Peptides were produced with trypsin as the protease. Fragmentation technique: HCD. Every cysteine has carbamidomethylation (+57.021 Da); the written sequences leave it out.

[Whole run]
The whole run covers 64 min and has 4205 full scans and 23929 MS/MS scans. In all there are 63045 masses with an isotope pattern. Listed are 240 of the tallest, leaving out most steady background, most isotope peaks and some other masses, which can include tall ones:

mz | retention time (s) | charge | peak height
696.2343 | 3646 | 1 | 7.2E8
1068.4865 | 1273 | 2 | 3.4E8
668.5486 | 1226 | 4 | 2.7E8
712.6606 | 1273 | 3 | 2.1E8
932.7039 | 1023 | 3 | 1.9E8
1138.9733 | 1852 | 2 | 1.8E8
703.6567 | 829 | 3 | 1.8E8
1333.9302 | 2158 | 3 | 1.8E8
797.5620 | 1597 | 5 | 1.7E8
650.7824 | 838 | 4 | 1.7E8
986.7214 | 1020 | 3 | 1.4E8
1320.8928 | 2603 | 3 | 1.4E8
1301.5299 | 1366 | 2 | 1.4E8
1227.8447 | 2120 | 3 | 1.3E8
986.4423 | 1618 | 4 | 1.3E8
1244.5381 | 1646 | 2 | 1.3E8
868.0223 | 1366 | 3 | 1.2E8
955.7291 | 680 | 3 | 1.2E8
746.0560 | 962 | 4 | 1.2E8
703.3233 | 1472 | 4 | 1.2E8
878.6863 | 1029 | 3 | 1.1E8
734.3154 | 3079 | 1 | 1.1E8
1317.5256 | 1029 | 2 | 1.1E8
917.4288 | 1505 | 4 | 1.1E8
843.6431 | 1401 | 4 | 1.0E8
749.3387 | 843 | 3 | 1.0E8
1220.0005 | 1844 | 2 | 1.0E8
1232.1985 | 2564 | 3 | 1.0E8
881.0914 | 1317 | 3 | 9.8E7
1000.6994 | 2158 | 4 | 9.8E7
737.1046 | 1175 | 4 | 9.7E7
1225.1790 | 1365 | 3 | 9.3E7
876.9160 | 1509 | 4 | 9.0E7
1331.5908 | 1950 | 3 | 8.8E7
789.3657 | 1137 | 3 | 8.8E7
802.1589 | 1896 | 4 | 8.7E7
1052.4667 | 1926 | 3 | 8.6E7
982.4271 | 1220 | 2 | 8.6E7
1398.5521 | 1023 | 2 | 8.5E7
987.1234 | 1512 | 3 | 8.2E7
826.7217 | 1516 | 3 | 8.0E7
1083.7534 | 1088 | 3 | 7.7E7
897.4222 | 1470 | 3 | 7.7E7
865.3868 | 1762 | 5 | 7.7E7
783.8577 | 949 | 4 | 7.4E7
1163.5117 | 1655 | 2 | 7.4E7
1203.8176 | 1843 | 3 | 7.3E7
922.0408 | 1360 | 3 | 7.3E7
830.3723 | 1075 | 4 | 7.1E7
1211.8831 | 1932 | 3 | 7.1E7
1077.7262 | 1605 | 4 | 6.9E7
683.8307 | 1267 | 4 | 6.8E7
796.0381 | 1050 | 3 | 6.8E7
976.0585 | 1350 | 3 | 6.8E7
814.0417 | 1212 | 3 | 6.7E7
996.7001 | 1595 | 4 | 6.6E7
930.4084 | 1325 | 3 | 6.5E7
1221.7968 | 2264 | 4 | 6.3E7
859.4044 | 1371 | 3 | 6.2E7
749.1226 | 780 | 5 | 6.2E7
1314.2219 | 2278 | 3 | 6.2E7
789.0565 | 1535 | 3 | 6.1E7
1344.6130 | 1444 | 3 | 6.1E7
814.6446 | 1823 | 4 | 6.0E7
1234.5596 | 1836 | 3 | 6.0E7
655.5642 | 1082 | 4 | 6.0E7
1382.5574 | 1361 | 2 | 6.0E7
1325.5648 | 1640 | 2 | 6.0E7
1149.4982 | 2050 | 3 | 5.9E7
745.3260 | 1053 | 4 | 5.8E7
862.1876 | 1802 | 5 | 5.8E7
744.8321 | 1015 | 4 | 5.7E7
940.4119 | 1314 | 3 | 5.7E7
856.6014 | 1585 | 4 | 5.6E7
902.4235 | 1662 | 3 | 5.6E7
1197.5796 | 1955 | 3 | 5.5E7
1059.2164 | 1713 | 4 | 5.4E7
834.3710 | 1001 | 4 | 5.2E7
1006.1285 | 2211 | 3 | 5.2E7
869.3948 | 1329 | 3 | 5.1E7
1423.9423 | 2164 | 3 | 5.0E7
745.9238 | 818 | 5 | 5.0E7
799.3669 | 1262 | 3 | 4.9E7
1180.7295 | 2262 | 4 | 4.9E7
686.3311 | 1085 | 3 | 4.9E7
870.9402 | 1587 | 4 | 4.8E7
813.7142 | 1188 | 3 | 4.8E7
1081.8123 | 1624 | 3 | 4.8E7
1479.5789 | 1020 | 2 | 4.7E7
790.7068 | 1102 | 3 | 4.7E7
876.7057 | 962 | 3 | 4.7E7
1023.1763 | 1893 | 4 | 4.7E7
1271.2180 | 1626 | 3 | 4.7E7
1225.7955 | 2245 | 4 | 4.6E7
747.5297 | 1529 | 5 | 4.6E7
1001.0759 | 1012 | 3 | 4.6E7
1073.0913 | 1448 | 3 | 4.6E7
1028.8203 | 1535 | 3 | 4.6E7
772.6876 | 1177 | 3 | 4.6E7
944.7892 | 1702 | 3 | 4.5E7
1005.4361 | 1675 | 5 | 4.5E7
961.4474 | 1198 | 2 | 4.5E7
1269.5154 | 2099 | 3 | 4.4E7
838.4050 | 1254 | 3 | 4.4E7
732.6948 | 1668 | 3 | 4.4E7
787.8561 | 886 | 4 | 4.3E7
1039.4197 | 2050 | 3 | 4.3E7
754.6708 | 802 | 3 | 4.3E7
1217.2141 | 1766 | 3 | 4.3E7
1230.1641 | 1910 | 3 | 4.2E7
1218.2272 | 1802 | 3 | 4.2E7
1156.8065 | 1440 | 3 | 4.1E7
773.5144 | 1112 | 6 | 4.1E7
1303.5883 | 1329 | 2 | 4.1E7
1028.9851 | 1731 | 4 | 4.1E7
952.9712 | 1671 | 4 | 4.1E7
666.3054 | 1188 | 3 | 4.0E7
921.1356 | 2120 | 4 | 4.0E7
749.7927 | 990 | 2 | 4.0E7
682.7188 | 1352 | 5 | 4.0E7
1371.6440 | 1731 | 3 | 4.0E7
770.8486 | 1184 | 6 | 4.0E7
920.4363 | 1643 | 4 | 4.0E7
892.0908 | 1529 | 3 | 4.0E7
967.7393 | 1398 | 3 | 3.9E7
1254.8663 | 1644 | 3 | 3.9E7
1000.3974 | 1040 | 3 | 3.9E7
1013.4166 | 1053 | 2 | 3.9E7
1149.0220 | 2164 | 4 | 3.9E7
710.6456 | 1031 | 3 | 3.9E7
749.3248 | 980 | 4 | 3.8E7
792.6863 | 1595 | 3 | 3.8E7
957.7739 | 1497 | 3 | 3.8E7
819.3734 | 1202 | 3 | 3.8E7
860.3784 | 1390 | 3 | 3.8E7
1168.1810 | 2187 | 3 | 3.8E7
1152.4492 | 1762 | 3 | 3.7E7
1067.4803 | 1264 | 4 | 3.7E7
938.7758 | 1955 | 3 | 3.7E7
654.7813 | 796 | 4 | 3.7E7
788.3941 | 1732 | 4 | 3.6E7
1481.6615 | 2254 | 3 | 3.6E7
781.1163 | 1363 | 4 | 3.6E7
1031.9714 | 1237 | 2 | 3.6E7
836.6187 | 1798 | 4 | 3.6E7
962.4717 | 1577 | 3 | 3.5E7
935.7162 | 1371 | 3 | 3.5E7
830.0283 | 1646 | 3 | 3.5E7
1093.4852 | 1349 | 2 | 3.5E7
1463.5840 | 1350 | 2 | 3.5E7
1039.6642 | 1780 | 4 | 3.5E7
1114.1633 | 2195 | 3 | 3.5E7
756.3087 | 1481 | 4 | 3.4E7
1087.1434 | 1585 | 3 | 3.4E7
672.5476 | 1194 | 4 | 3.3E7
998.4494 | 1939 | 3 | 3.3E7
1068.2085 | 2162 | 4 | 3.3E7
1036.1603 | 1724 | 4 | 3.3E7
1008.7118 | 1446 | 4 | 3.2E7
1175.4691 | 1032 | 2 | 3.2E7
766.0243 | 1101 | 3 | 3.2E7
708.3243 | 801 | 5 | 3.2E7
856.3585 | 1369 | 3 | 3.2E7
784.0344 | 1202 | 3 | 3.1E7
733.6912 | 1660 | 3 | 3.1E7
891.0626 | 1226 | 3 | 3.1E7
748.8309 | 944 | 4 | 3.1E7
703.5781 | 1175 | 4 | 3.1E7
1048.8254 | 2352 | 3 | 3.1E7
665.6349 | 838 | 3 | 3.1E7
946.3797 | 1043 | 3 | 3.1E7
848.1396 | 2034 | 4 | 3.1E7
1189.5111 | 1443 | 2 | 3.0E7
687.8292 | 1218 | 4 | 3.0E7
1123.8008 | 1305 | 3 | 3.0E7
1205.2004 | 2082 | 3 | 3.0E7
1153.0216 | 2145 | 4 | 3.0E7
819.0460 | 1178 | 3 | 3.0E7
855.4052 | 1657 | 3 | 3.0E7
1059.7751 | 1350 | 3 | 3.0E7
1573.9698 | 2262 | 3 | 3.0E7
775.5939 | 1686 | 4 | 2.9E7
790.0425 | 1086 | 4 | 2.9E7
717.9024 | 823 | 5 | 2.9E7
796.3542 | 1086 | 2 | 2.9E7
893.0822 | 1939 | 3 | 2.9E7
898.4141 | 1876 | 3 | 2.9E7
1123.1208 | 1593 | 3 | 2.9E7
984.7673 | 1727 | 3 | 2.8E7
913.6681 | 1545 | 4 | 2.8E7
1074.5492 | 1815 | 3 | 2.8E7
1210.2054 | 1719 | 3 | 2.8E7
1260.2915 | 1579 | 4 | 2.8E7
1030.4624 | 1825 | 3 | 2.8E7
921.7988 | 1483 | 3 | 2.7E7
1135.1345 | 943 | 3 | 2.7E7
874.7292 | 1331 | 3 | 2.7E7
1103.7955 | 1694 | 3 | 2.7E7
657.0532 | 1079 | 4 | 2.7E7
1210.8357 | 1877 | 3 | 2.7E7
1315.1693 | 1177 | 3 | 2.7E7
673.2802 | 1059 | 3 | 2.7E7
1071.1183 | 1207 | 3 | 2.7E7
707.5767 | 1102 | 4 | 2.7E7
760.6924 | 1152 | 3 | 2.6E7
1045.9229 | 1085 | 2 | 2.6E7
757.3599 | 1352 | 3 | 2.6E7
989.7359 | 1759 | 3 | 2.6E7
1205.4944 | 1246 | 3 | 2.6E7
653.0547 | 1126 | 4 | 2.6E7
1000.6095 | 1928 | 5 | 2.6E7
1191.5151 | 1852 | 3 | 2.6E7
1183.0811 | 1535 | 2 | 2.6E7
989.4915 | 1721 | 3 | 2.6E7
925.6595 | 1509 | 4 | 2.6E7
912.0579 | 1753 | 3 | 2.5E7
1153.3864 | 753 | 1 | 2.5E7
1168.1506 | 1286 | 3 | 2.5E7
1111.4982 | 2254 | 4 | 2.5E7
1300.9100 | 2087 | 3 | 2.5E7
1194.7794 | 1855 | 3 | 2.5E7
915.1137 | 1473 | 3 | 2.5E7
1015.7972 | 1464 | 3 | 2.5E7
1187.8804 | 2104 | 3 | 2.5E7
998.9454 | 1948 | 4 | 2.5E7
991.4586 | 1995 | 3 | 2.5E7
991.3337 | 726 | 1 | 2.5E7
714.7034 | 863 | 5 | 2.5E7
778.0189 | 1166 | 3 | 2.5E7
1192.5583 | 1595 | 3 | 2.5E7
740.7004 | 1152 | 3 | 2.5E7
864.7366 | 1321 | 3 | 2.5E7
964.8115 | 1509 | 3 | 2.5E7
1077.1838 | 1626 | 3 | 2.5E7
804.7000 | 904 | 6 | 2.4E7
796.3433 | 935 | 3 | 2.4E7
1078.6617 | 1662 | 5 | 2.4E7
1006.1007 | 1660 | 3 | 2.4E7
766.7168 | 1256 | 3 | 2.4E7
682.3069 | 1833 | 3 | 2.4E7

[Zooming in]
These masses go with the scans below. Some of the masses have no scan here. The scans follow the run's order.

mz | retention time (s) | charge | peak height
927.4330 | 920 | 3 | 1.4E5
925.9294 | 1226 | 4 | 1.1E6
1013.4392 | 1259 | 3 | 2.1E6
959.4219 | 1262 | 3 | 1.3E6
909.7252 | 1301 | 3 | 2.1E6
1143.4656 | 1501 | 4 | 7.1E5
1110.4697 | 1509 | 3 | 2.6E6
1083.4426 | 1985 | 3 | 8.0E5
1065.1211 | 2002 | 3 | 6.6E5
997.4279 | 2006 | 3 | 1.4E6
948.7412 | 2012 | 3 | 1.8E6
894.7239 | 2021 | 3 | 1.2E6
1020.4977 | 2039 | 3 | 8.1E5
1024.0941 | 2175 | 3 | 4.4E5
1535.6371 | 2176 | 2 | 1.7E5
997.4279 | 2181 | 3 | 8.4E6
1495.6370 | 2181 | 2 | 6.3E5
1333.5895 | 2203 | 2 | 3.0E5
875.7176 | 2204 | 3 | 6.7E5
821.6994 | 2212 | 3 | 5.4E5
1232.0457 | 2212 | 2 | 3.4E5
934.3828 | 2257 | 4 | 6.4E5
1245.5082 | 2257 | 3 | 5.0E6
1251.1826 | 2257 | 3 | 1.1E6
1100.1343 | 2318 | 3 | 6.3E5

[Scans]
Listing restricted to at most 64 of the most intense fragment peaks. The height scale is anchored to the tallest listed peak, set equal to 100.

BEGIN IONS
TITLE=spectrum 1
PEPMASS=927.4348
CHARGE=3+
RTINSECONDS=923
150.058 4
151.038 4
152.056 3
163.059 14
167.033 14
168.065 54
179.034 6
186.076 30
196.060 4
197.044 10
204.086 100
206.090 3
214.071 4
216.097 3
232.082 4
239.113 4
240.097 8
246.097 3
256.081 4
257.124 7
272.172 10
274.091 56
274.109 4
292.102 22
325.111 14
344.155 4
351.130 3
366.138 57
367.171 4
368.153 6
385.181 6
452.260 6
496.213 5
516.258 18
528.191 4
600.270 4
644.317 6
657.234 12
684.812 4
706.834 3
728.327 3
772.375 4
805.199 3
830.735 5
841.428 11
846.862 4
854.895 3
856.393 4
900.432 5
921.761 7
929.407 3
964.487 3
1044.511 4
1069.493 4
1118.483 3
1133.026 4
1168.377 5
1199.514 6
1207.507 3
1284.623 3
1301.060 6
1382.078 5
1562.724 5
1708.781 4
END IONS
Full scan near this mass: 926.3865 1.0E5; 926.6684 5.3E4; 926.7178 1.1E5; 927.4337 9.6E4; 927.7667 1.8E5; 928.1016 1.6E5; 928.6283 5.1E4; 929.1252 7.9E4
Identified fragments: 272.172: y2, 516.258: y4, 644.317: y5, 772.375: y6, 900.432: y7, 1284.623: y10, 706.834: y11 2+, 216.097: b2, 344.155: b3, 600.270: b5, 728.327: b6, 856.393: b7, 452.260: y4-CH4SO, 964.487: y8-CH4SO, 921.761: precursor-NH3 3+
Suggested sequence: SQQQQQQQQQQQQQQQQQPM[Oxidation]PR
How sure: very likely, 90%
Competing matches: none

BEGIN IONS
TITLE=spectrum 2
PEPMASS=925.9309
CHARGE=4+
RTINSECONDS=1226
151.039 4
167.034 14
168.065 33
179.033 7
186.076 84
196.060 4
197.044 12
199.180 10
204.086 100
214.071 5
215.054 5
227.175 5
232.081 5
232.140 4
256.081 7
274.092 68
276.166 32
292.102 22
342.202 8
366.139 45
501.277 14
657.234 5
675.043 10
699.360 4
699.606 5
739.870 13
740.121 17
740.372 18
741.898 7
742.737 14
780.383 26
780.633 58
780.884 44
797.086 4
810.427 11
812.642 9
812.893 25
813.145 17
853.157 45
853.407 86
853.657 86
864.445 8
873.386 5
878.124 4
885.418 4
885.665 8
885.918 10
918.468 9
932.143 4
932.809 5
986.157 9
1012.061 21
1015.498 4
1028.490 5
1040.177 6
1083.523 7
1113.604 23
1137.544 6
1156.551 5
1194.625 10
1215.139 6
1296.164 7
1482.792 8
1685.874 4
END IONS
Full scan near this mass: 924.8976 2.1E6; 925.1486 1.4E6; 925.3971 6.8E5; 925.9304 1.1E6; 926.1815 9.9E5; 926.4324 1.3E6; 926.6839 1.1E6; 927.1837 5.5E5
Identified fragments: none made
Suggested sequence: none found

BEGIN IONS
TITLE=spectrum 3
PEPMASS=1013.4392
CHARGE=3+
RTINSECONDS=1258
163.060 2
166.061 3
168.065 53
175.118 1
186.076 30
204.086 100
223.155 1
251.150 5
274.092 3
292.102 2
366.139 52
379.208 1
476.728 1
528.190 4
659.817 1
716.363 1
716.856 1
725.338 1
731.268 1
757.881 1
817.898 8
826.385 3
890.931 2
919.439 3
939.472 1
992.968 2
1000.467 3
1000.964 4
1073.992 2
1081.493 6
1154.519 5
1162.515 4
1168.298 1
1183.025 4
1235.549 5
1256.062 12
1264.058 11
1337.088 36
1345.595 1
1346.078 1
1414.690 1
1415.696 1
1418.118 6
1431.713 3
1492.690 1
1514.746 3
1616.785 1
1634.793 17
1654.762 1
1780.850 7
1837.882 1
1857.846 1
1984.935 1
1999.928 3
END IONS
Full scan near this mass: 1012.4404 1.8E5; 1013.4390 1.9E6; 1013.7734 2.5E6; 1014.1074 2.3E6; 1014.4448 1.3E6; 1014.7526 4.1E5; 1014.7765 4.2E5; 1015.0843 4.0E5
Identified fragments: 175.118: y1, 725.338: y5, 826.385: y6, 939.472: y7, 659.817: y10 2+, 251.150: b2, 379.208: b3, 223.155: a2, 168.065: HexNAc-2H2O, 186.076: HexNAc-H2O, 204.086: HexNAc, 366.139: HexHexNAc, 528.190: Hex2HexNAc, 716.363: Y0 2+, 817.898: Y1 2+, 890.931: Y1+Fuc 2+, 919.439: Y2 2+, 1000.467: Y3 2+, 1081.493: Y4 2+, 1162.515: Y5 2+, 1431.713: Y0, 1634.793: Y1, 1780.850: Y1+Fuc, 1837.882: Y2, 1999.928: Y3, 1000.964: Y3 2+ 13C
Suggested sequence: IHQNITYQVCR with an N-glycan of about 1607 Da, composition not settled
How sure: very likely, 90%
Competing matches: none

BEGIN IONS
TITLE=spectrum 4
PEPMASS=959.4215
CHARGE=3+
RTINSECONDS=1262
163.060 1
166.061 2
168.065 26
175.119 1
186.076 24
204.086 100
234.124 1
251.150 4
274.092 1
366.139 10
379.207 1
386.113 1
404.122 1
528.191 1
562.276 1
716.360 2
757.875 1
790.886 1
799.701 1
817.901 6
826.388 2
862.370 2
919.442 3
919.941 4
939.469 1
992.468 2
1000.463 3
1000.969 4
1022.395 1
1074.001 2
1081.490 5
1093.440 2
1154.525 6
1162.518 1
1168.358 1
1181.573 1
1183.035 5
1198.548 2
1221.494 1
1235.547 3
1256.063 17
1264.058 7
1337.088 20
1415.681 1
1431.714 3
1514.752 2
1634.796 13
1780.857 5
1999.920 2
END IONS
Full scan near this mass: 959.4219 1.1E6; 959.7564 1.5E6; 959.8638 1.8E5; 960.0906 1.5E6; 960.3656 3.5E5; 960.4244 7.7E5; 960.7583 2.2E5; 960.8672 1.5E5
Identified fragments: 175.119: y1, 562.276: y4, 826.388: y6, 939.469: y7, 1181.573: y9, 251.150: b2, 379.207: b3, 168.065: HexNAc-2H2O, 186.076: HexNAc-H2O, 204.086: HexNAc, 366.139: HexHexNAc, 528.191: Hex2HexNAc, 716.360: Y0 2+, 817.901: Y1 2+, 919.442: Y2 2+, 992.468: Y2+Fuc 2+, 1000.463: Y3 2+, 1081.490: Y4 2+, 1162.518: Y5 2+, 1431.714: Y0, 1634.796: Y1, 1780.857: Y1+Fuc, 1999.920: Y3, 919.941: Y2 2+ 13C, 1000.969: Y3 2+ 13C
Suggested sequence: IHQN[Glycan:HexNAc4Hex3Fuc1]ITYQVCR
How sure: very likely, 90%
Competing matches: none

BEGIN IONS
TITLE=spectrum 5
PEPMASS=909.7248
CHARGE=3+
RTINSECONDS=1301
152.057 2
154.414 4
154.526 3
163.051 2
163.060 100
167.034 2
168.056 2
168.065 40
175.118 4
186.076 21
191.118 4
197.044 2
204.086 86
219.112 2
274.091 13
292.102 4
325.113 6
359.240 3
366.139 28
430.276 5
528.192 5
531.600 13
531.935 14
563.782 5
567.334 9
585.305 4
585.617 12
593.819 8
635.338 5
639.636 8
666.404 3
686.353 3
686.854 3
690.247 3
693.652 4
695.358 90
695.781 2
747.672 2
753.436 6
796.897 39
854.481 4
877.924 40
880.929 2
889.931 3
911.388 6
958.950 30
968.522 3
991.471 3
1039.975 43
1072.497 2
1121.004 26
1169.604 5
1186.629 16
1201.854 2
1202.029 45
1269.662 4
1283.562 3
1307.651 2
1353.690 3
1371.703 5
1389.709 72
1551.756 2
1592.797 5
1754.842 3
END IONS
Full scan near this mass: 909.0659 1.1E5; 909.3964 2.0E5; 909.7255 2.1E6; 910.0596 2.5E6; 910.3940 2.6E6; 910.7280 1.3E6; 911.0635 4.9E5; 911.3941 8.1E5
Identified fragments: 175.118: y1, 854.481: y7, 968.522: y8, 219.112: b2, 191.118: a2, 168.065: HexNAc-2H2O, 186.076: HexNAc-H2O, 204.086: HexNAc, 366.139: HexHexNAc, 528.192: Hex2HexNAc, 531.600: Y2 3+, 585.617: Y3 3+, 593.819: Y0 2+, 639.636: Y4 3+, 693.652: Y5 3+, 695.358: Y1 2+, 796.897: Y2 2+, 877.924: Y3 2+, 958.950: Y4 2+, 1039.975: Y5 2+, 1186.629: Y0, 1389.709: Y1, 1592.797: Y2, 1754.842: Y3, 531.935: Y2 3+ 13C
Suggested sequence: AFNQTSHLIR plus an N-glycan near 1541 Da; its composition is open
How sure: very likely, 90%
Competing matches: none

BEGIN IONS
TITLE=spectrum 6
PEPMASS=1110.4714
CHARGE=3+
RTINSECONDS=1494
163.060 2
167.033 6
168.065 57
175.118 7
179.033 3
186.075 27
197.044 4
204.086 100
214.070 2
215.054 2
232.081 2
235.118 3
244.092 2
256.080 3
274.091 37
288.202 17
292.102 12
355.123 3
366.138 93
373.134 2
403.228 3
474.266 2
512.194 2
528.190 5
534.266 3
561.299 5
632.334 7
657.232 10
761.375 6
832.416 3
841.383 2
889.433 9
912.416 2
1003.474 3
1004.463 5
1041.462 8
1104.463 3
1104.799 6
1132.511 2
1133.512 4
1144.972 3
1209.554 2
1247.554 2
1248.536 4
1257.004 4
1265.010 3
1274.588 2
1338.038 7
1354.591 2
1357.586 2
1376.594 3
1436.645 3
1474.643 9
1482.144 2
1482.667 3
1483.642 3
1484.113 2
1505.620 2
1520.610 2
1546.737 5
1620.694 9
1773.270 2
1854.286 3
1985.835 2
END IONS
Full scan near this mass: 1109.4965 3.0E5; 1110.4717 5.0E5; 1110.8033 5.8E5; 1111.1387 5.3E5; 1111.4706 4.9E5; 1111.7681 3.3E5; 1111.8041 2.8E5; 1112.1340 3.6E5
Identified fragments: 175.118: y1, 288.202: y2, 403.228: y3, 474.266: y4, 561.299: y5, 632.334: y6, 761.375: y7, 832.416: y8, 889.433: y9, 1004.463: y10, 1133.512: y11, 1248.536: y12, 1376.594: y13, 1505.620: y14, 1144.972: y21 2+, 841.383: b8, 912.416: b9, 1041.462: b10, 1209.554: b12, 1104.463: precursor-H2O 3+, 1104.799: precursor-NH3 3+
Suggested sequence: TAM[Oxidation]STPHVAEPAENEQDEQDEN[Deamidated]GAEASADLR
How sure: near certain, 98%
Competing matches: none

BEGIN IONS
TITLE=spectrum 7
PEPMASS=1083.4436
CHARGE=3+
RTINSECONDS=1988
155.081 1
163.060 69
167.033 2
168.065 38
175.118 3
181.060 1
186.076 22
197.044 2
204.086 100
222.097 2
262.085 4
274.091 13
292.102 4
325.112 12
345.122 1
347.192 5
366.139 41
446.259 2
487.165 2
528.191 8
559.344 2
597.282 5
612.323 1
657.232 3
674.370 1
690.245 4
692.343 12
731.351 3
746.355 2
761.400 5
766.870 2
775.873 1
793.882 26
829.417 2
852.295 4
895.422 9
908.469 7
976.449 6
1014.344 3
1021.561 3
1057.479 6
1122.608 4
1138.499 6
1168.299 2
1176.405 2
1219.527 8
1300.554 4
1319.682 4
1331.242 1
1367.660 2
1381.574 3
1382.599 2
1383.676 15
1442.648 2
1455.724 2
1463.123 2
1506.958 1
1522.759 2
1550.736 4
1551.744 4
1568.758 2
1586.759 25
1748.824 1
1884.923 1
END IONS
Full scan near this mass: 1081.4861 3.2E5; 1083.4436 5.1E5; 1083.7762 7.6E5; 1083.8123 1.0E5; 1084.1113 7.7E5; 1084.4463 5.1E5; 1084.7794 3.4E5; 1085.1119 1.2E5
Identified fragments: 347.192: y3, 446.259: y4, 559.344: y5, 674.370: y6, 761.400: y7, 908.469: y8, 1021.561: y9, 1122.608: y10, 262.085: b2, 345.122: b3-H2O, 168.065: HexNAc-2H2O, 186.076: HexNAc-H2O, 204.086: HexNAc, 366.139: HexHexNAc, 528.191: Hex2HexNAc, 597.282: Y2 3+, 692.343: Y0 2+, 793.882: Y1 2+, 895.422: Y2 2+, 976.449: Y3 2+, 1057.479: Y4 2+, 1138.499: Y5 2+, 1383.676: Y0, 1586.759: Y1
Suggested sequence: NM[Oxidation]TLFSDLVAEK, glycosylated (about 1865 Da of glycan, composition uncertain)
How sure: very likely, 90%
Competing matches: none

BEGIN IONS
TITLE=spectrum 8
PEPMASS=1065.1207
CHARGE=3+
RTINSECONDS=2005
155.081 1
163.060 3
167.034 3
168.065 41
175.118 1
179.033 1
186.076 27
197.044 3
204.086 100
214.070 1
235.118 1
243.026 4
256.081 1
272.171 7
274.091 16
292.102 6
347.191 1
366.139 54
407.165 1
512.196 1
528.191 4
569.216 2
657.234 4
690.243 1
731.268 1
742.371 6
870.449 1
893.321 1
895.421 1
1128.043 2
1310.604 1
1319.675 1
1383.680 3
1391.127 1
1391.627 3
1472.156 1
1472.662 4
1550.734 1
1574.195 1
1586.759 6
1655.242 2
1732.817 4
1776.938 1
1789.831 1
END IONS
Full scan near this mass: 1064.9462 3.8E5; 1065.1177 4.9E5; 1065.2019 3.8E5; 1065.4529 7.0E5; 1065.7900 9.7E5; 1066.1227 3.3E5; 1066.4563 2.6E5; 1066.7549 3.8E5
Identified fragments: none made
Suggested sequence: unknown

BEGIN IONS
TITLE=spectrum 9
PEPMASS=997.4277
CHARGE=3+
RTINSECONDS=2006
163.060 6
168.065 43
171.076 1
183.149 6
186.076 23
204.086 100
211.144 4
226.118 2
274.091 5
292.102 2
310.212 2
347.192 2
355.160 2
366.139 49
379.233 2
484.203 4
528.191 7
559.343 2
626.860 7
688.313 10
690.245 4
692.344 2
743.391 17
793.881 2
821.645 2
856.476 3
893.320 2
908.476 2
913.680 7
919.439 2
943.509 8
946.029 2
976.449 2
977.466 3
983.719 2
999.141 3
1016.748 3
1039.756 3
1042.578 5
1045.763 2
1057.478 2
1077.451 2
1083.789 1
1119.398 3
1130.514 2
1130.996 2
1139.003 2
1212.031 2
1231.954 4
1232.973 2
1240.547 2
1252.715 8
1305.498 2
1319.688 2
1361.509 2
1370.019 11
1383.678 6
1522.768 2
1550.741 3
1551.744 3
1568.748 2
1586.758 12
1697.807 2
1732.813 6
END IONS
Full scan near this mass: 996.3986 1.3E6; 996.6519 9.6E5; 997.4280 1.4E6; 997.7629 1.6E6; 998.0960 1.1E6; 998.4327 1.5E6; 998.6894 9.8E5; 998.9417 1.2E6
Identified fragments: 347.192: y3, 559.343: y5, 908.476: y8, 743.391: y7-H2O, 168.065: HexNAc-2H2O, 186.076: HexNAc-H2O, 204.086: HexNAc, 366.139: HexHexNAc, 528.191: Hex2HexNAc, 692.344: Y0 2+, 793.881: Y1 2+, 976.449: Y3 2+, 1057.478: Y4 2+, 1383.678: Y0, 1586.758: Y1, 1732.813: Y1+Fuc
Suggested sequence: NM[Oxidation]TLFSDLVAEK, glycosylated (about 1607 Da of glycan, composition uncertain)
How sure: very likely, 90%
Competing matches: none

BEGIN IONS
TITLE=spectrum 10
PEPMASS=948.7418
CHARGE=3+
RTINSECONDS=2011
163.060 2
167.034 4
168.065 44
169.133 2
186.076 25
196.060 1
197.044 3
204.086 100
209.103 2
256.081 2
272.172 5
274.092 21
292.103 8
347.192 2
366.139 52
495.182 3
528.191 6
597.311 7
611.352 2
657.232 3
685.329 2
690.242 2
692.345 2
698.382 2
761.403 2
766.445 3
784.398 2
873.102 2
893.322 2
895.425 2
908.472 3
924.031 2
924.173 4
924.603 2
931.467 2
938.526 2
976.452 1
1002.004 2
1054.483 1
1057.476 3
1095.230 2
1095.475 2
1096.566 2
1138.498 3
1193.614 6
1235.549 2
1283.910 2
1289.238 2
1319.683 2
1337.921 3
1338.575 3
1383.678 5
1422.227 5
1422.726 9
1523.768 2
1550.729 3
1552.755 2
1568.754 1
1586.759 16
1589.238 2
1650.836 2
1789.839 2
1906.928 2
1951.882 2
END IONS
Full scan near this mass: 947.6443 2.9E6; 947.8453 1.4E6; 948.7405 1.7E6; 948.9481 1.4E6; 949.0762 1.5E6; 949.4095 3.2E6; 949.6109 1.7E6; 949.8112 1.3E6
Identified fragments: 347.192: y3, 761.403: y7, 908.472: y8, 168.065: HexNAc-2H2O, 186.076: HexNAc-H2O, 204.086: HexNAc, 366.139: HexHexNAc, 528.191: Hex2HexNAc, 692.345: Y0 2+, 895.425: Y2 2+, 976.452: Y3 2+, 1057.476: Y4 2+, 1138.498: Y5 2+, 1383.678: Y0, 1586.759: Y1, 1789.839: Y2, 1951.882: Y3
Suggested sequence: NM[Oxidation]TLFSDLVAEK, glycosylated (about 1461 Da of glycan, composition uncertain)
How sure: very likely, 90%
Competing matches: none

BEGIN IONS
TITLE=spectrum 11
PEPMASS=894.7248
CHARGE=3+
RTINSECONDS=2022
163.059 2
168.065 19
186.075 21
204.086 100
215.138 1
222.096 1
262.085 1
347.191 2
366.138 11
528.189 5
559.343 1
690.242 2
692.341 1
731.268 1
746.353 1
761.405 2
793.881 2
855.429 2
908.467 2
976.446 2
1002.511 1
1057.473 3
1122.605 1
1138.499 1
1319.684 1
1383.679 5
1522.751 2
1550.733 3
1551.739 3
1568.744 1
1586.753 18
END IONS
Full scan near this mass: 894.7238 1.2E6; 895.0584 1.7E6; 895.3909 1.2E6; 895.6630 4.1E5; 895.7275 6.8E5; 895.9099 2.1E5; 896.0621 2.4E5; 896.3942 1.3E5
Identified fragments: 347.191: y3, 559.343: y5, 761.405: y7, 908.467: y8, 1122.605: y10, 262.085: b2, 168.065: HexNAc-2H2O, 186.075: HexNAc-H2O, 204.086: HexNAc, 366.138: HexHexNAc, 528.189: Hex2HexNAc, 692.341: Y0 2+, 793.881: Y1 2+, 976.446: Y3 2+, 1057.473: Y4 2+, 1138.499: Y5 2+, 1383.679: Y0, 1586.753: Y1, 215.138: TL internal
Suggested sequence: N[Glycan:HexNAc4Hex3]M[Oxidation]TLFSDLVAEK
How sure: very likely, 90%
Competing matches: none

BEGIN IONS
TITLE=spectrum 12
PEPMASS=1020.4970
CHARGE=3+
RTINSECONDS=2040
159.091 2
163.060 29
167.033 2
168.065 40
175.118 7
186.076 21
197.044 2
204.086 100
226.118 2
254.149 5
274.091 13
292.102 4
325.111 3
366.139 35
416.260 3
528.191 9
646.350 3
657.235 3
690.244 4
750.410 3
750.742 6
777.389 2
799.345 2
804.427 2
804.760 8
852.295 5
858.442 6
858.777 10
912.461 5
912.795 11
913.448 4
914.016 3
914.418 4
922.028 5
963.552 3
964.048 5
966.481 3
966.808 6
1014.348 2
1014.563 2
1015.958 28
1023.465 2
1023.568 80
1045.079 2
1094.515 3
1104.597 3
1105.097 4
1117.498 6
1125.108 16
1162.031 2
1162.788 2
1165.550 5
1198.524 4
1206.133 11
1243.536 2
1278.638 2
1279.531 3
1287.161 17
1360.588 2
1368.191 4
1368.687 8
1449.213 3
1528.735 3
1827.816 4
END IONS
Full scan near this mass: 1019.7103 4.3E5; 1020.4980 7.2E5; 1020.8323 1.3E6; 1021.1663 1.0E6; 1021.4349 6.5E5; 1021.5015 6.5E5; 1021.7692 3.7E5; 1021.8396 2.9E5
Identified fragments: none made
Suggested sequence: no confident match

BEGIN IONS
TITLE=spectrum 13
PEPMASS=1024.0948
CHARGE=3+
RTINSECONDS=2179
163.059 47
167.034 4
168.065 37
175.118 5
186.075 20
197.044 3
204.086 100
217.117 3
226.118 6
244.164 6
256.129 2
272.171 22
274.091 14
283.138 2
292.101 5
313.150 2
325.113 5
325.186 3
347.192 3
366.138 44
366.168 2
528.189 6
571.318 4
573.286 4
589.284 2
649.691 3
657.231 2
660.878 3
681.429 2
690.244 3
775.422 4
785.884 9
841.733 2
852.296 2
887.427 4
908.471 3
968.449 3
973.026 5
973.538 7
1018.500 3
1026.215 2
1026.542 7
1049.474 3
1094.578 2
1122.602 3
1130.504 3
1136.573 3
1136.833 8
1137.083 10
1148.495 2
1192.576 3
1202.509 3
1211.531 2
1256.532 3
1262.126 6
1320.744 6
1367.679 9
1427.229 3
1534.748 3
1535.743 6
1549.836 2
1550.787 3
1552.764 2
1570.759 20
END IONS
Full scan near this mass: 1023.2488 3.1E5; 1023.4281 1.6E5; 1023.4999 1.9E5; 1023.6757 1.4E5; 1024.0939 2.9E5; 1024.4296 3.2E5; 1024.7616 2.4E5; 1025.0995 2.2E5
Identified fragments: 347.192: y3, 908.471: y8, 1122.602: y10, 589.284: b5-H2O, 168.065: HexNAc-2H2O, 186.075: HexNAc-H2O, 204.086: HexNAc, 366.138: HexHexNAc, 528.189: Hex2HexNAc, 785.884: Y1 2+, 887.427: Y2 2+, 968.449: Y3 2+, 1049.474: Y4 2+, 1130.504: Y5 2+, 1367.679: Y0, 1570.759: Y1
Suggested sequence: NMTLFSDLVAEK, glycosylated (about 1703 Da of glycan, composition uncertain)
How sure: very likely, 90%
Competing matches: none

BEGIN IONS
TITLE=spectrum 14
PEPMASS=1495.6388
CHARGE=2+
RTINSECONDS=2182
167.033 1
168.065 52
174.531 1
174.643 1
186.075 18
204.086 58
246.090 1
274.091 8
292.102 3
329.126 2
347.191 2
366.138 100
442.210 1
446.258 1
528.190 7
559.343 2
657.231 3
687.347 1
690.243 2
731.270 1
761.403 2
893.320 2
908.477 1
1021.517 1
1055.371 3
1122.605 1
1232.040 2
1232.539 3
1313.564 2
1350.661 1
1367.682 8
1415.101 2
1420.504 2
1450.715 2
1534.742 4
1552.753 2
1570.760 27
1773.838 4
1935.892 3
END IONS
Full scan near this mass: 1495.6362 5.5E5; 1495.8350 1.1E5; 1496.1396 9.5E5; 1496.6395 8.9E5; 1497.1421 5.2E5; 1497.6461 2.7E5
Identified fragments: 347.191: y3, 446.258: y4, 559.343: y5, 761.403: y7, 908.477: y8, 1122.605: y10, 246.090: b2, 1021.517: b9, 329.126: b3-H2O, 442.210: b4-H2O, 168.065: HexNAc-2H2O, 186.075: HexNAc-H2O, 204.086: HexNAc, 366.138: HexHexNAc, 528.190: Hex2HexNAc, 1367.682: Y0, 1570.760: Y1, 1773.838: Y2, 1935.892: Y3
Suggested sequence: NMTLFSDLVAEK, glycosylated (about 1623 Da of glycan, composition uncertain)
How sure: very likely, 90%
Competing matches: none

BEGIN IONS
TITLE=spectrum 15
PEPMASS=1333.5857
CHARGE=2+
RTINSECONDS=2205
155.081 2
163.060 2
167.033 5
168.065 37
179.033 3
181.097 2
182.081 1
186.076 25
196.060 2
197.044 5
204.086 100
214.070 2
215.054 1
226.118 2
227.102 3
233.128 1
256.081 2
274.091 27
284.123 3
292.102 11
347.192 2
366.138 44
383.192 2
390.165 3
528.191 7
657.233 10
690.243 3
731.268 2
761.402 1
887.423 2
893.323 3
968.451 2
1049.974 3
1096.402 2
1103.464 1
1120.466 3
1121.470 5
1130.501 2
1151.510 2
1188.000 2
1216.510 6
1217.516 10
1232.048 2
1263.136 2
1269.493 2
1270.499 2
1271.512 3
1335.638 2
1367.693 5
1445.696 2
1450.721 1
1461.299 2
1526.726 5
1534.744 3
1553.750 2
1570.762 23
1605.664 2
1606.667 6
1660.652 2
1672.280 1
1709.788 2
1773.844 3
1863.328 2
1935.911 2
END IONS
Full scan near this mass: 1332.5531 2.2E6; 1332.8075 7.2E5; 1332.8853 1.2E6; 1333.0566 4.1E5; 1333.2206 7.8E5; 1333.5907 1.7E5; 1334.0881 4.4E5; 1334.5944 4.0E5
Identified fragments: none made
Suggested sequence: unidentified

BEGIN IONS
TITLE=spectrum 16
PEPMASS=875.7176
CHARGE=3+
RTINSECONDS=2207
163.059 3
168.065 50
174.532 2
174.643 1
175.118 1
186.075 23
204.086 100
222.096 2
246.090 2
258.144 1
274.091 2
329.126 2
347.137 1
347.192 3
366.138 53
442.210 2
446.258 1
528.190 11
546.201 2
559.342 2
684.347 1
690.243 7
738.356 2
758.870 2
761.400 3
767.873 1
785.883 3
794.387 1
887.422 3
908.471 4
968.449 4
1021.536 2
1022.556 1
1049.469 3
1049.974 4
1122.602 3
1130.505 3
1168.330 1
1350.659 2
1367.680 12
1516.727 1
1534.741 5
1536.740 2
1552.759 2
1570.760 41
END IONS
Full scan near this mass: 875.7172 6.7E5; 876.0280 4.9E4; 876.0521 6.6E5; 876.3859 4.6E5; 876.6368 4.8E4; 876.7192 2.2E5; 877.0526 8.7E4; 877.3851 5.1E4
Identified fragments: 347.192: y3, 446.258: y4, 559.342: y5, 761.400: y7, 908.471: y8, 1021.536: y9, 1122.602: y10, 246.090: b2, 347.137: b3, 258.144: y2-H2O, 329.126: b3-H2O, 442.210: b4-H2O, 168.065: HexNAc-2H2O, 186.075: HexNAc-H2O, 204.086: HexNAc, 366.138: HexHexNAc, 528.190: Hex2HexNAc, 684.347: Y0 2+, 785.883: Y1 2+, 887.422: Y2 2+, 968.449: Y3 2+, 1049.469: Y4 2+, 1130.505: Y5 2+, 1367.680: Y0, 1570.760: Y1, 1049.974: Y4 2+ 13C
Suggested sequence: N[Glycan:HexNAc3Hex4]MTLFSDLVAEK
How sure: very likely, 90%
Competing matches: none

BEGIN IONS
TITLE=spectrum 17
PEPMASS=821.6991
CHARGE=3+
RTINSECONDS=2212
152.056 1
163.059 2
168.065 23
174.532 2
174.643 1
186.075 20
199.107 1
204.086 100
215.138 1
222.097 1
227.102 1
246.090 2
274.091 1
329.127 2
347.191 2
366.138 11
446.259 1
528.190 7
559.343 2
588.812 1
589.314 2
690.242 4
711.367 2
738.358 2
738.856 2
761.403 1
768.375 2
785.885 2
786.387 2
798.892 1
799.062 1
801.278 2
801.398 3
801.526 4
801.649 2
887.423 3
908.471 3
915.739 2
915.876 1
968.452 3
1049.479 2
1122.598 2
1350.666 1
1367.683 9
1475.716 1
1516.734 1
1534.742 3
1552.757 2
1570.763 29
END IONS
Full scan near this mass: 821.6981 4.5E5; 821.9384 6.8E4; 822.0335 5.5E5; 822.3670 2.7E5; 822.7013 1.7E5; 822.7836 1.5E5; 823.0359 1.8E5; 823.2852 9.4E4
Identified fragments: 347.191: y3, 446.259: y4, 559.343: y5, 761.403: y7, 908.471: y8, 1122.598: y10, 246.090: b2, 329.127: b3-H2O, 168.065: HexNAc-2H2O, 186.075: HexNAc-H2O, 204.086: HexNAc, 366.138: HexHexNAc, 528.190: Hex2HexNAc, 785.885: Y1 2+, 887.423: Y2 2+, 968.452: Y3 2+, 1049.479: Y4 2+, 1367.683: Y0, 1570.763: Y1, 215.138: TL internal, 786.387: Y1 2+ 13C
Suggested sequence: N[Glycan:HexNAc3Hex3]MTLFSDLVAEK
How sure: very likely, 90%
Competing matches: none

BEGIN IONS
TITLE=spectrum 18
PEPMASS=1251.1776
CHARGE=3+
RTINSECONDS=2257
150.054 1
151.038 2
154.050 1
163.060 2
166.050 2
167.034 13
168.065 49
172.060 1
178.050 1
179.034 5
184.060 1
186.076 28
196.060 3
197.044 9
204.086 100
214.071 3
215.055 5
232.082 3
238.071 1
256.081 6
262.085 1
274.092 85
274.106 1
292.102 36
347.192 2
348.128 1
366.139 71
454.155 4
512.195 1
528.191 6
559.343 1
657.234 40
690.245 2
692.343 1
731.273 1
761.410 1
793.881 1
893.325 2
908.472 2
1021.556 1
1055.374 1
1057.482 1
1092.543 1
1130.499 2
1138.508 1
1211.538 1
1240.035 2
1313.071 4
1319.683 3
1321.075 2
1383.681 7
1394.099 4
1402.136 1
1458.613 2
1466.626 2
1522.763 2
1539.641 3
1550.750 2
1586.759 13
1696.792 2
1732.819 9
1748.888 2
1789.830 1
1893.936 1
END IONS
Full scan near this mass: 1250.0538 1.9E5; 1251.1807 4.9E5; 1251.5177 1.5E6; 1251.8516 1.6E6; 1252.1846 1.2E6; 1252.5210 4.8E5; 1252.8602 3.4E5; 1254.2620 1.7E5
Identified fragments: 347.192: y3, 559.343: y5, 761.410: y7, 908.472: y8, 1021.556: y9, 262.085: b2, 168.065: HexNAc-2H2O, 186.076: HexNAc-H2O, 204.086: HexNAc, 274.092: NeuAc-H2O, 292.102: NeuAc, 366.139: HexHexNAc, 512.195: HexHexNAcFuc, 528.191: Hex2HexNAc, 657.234: HexHexNAcNeuAc, 692.343: Y0 2+, 793.881: Y1 2+, 1057.482: Y4 2+, 1138.508: Y5 2+, 1383.681: Y0, 1586.759: Y1, 1732.819: Y1+Fuc, 1789.830: Y2
Suggested sequence: NM[Oxidation]TLFSDLVAEK, glycosylated (about 2368 Da of glycan, composition uncertain)
How sure: very likely, 90%
Competing matches: none

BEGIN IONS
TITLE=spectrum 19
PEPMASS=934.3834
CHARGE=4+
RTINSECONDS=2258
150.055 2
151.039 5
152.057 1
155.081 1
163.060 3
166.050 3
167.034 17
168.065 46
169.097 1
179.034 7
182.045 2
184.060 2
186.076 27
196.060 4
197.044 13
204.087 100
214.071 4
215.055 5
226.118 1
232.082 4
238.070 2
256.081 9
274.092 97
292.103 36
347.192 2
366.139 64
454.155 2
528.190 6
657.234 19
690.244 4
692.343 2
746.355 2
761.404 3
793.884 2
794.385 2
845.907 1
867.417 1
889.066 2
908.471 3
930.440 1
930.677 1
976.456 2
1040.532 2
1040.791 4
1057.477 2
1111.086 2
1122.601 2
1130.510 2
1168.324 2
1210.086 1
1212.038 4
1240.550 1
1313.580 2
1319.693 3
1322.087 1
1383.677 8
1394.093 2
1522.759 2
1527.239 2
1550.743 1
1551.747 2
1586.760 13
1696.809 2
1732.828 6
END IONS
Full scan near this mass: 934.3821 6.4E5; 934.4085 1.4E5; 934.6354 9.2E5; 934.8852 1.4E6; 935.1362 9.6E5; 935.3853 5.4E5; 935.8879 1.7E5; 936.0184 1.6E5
Identified fragments: 347.192: y3, 761.404: y7, 908.471: y8, 1122.601: y10, 168.065: HexNAc-2H2O, 186.076: HexNAc-H2O, 204.087: HexNAc, 274.092: NeuAc-H2O, 292.103: NeuAc, 366.139: HexHexNAc, 528.190: Hex2HexNAc, 657.234: HexHexNAcNeuAc, 692.343: Y0 2+, 793.884: Y1 2+, 976.456: Y3 2+, 1057.477: Y4 2+, 1383.677: Y0, 1586.760: Y1, 1732.828: Y1+Fuc, 794.385: Y1 2+ 13C
Suggested sequence: N[Glycan:HexNAc4Hex5Fuc1NeuAc2]M[Oxidation]TLFSDLVAEK
How sure: very likely, 90%
Competing matches: none

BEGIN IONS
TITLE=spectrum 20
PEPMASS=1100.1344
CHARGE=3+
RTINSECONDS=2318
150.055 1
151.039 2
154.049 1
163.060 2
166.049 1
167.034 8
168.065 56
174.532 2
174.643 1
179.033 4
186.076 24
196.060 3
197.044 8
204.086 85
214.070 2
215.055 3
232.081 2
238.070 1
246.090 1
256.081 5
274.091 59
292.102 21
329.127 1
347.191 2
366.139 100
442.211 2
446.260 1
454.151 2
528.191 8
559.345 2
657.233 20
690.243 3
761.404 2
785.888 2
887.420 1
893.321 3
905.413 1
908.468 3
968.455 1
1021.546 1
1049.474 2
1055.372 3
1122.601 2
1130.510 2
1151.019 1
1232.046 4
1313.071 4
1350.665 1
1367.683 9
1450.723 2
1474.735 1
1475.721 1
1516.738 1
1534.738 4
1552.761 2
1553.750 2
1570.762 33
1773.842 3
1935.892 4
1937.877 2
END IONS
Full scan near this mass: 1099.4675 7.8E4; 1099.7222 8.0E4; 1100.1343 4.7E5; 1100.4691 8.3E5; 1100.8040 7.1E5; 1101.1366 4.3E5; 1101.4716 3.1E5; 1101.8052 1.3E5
Identified fragments: 347.191: y3, 446.260: y4, 559.345: y5, 761.404: y7, 908.468: y8, 1021.546: y9, 1122.601: y10, 246.090: b2, 329.127: b3-H2O, 442.211: b4-H2O, 905.413: b8-NH3, 168.065: HexNAc-2H2O, 186.076: HexNAc-H2O, 204.086: HexNAc, 366.139: HexHexNAc, 528.191: Hex2HexNAc, 785.888: Y1 2+, 887.420: Y2 2+, 968.455: Y3 2+, 1049.474: Y4 2+, 1130.510: Y5 2+, 1367.683: Y0, 1570.762: Y1, 1773.842: Y2, 1935.892: Y3
Suggested sequence: NMTLFSDLVAEK, glycosylated (about 1931 Da of glycan, composition uncertain)
How sure: very likely, 90%
Competing matches: none

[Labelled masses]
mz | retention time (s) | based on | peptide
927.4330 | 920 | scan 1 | SQQQQQQQQQQQQQQQQQPM[Oxidation]PR
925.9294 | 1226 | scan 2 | no label
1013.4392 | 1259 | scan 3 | IHQNITYQVCR with an N-glycan of about 1607 Da, composition not settled
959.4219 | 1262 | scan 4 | IHQN[Glycan:HexNAc4Hex3Fuc1]ITYQVCR
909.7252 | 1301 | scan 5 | AFNQTSHLIR plus an N-glycan near 1541 Da; its composition is open
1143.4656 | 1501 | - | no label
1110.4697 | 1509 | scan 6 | TAM[Oxidation]STPHVAEPAENEQDEQDEN[Deamidated]GAEASADLR
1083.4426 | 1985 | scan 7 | NM[Oxidation]TLFSDLVAEK, glycosylated (about 1865 Da of glycan, composition uncertain)
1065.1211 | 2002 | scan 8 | no label
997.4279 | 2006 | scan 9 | NM[Oxidation]TLFSDLVAEK carrying about 1607 Da of N-glycan of unsettled composition
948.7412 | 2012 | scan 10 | NM[Oxidation]TLFSDLVAEK, glycosylated (about 1461 Da of glycan, composition uncertain)
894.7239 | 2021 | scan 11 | N[Glycan:HexNAc4Hex3]M[Oxidation]TLFSDLVAEK
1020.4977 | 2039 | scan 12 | no label
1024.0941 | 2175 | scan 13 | NMTLFSDLVAEK plus an N-glycan near 1703 Da; its composition is open
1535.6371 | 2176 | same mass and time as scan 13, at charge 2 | NMTLFSDLVAEK carrying about 1703 Da of N-glycan of unsettled composition
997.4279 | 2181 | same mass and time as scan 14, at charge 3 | NMTLFSDLVAEK with an N-glycan of about 1623 Da, composition not settled
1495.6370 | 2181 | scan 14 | NMTLFSDLVAEK plus an N-glycan near 1623 Da; its composition is open
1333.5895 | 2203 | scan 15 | no label
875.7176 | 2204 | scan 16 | N[Glycan:HexNAc3Hex4]MTLFSDLVAEK
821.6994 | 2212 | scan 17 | N[Glycan:HexNAc3Hex3]MTLFSDLVAEK
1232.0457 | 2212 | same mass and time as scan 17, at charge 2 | N[Glycan:HexNAc3Hex3]MTLFSDLVAEK
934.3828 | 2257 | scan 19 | N[Glycan:HexNAc4Hex5Fuc1NeuAc2]M[Oxidation]TLFSDLVAEK
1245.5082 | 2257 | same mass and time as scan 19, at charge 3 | N[Glycan:HexNAc4Hex5Fuc1NeuAc2]M[Oxidation]TLFSDLVAEK
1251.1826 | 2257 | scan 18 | NM[Oxidation]TLFSDLVAEK, glycosylated (about 2368 Da of glycan, composition uncertain)
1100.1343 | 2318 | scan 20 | NMTLFSDLVAEK plus an N-glycan near 1931 Da; its composition is open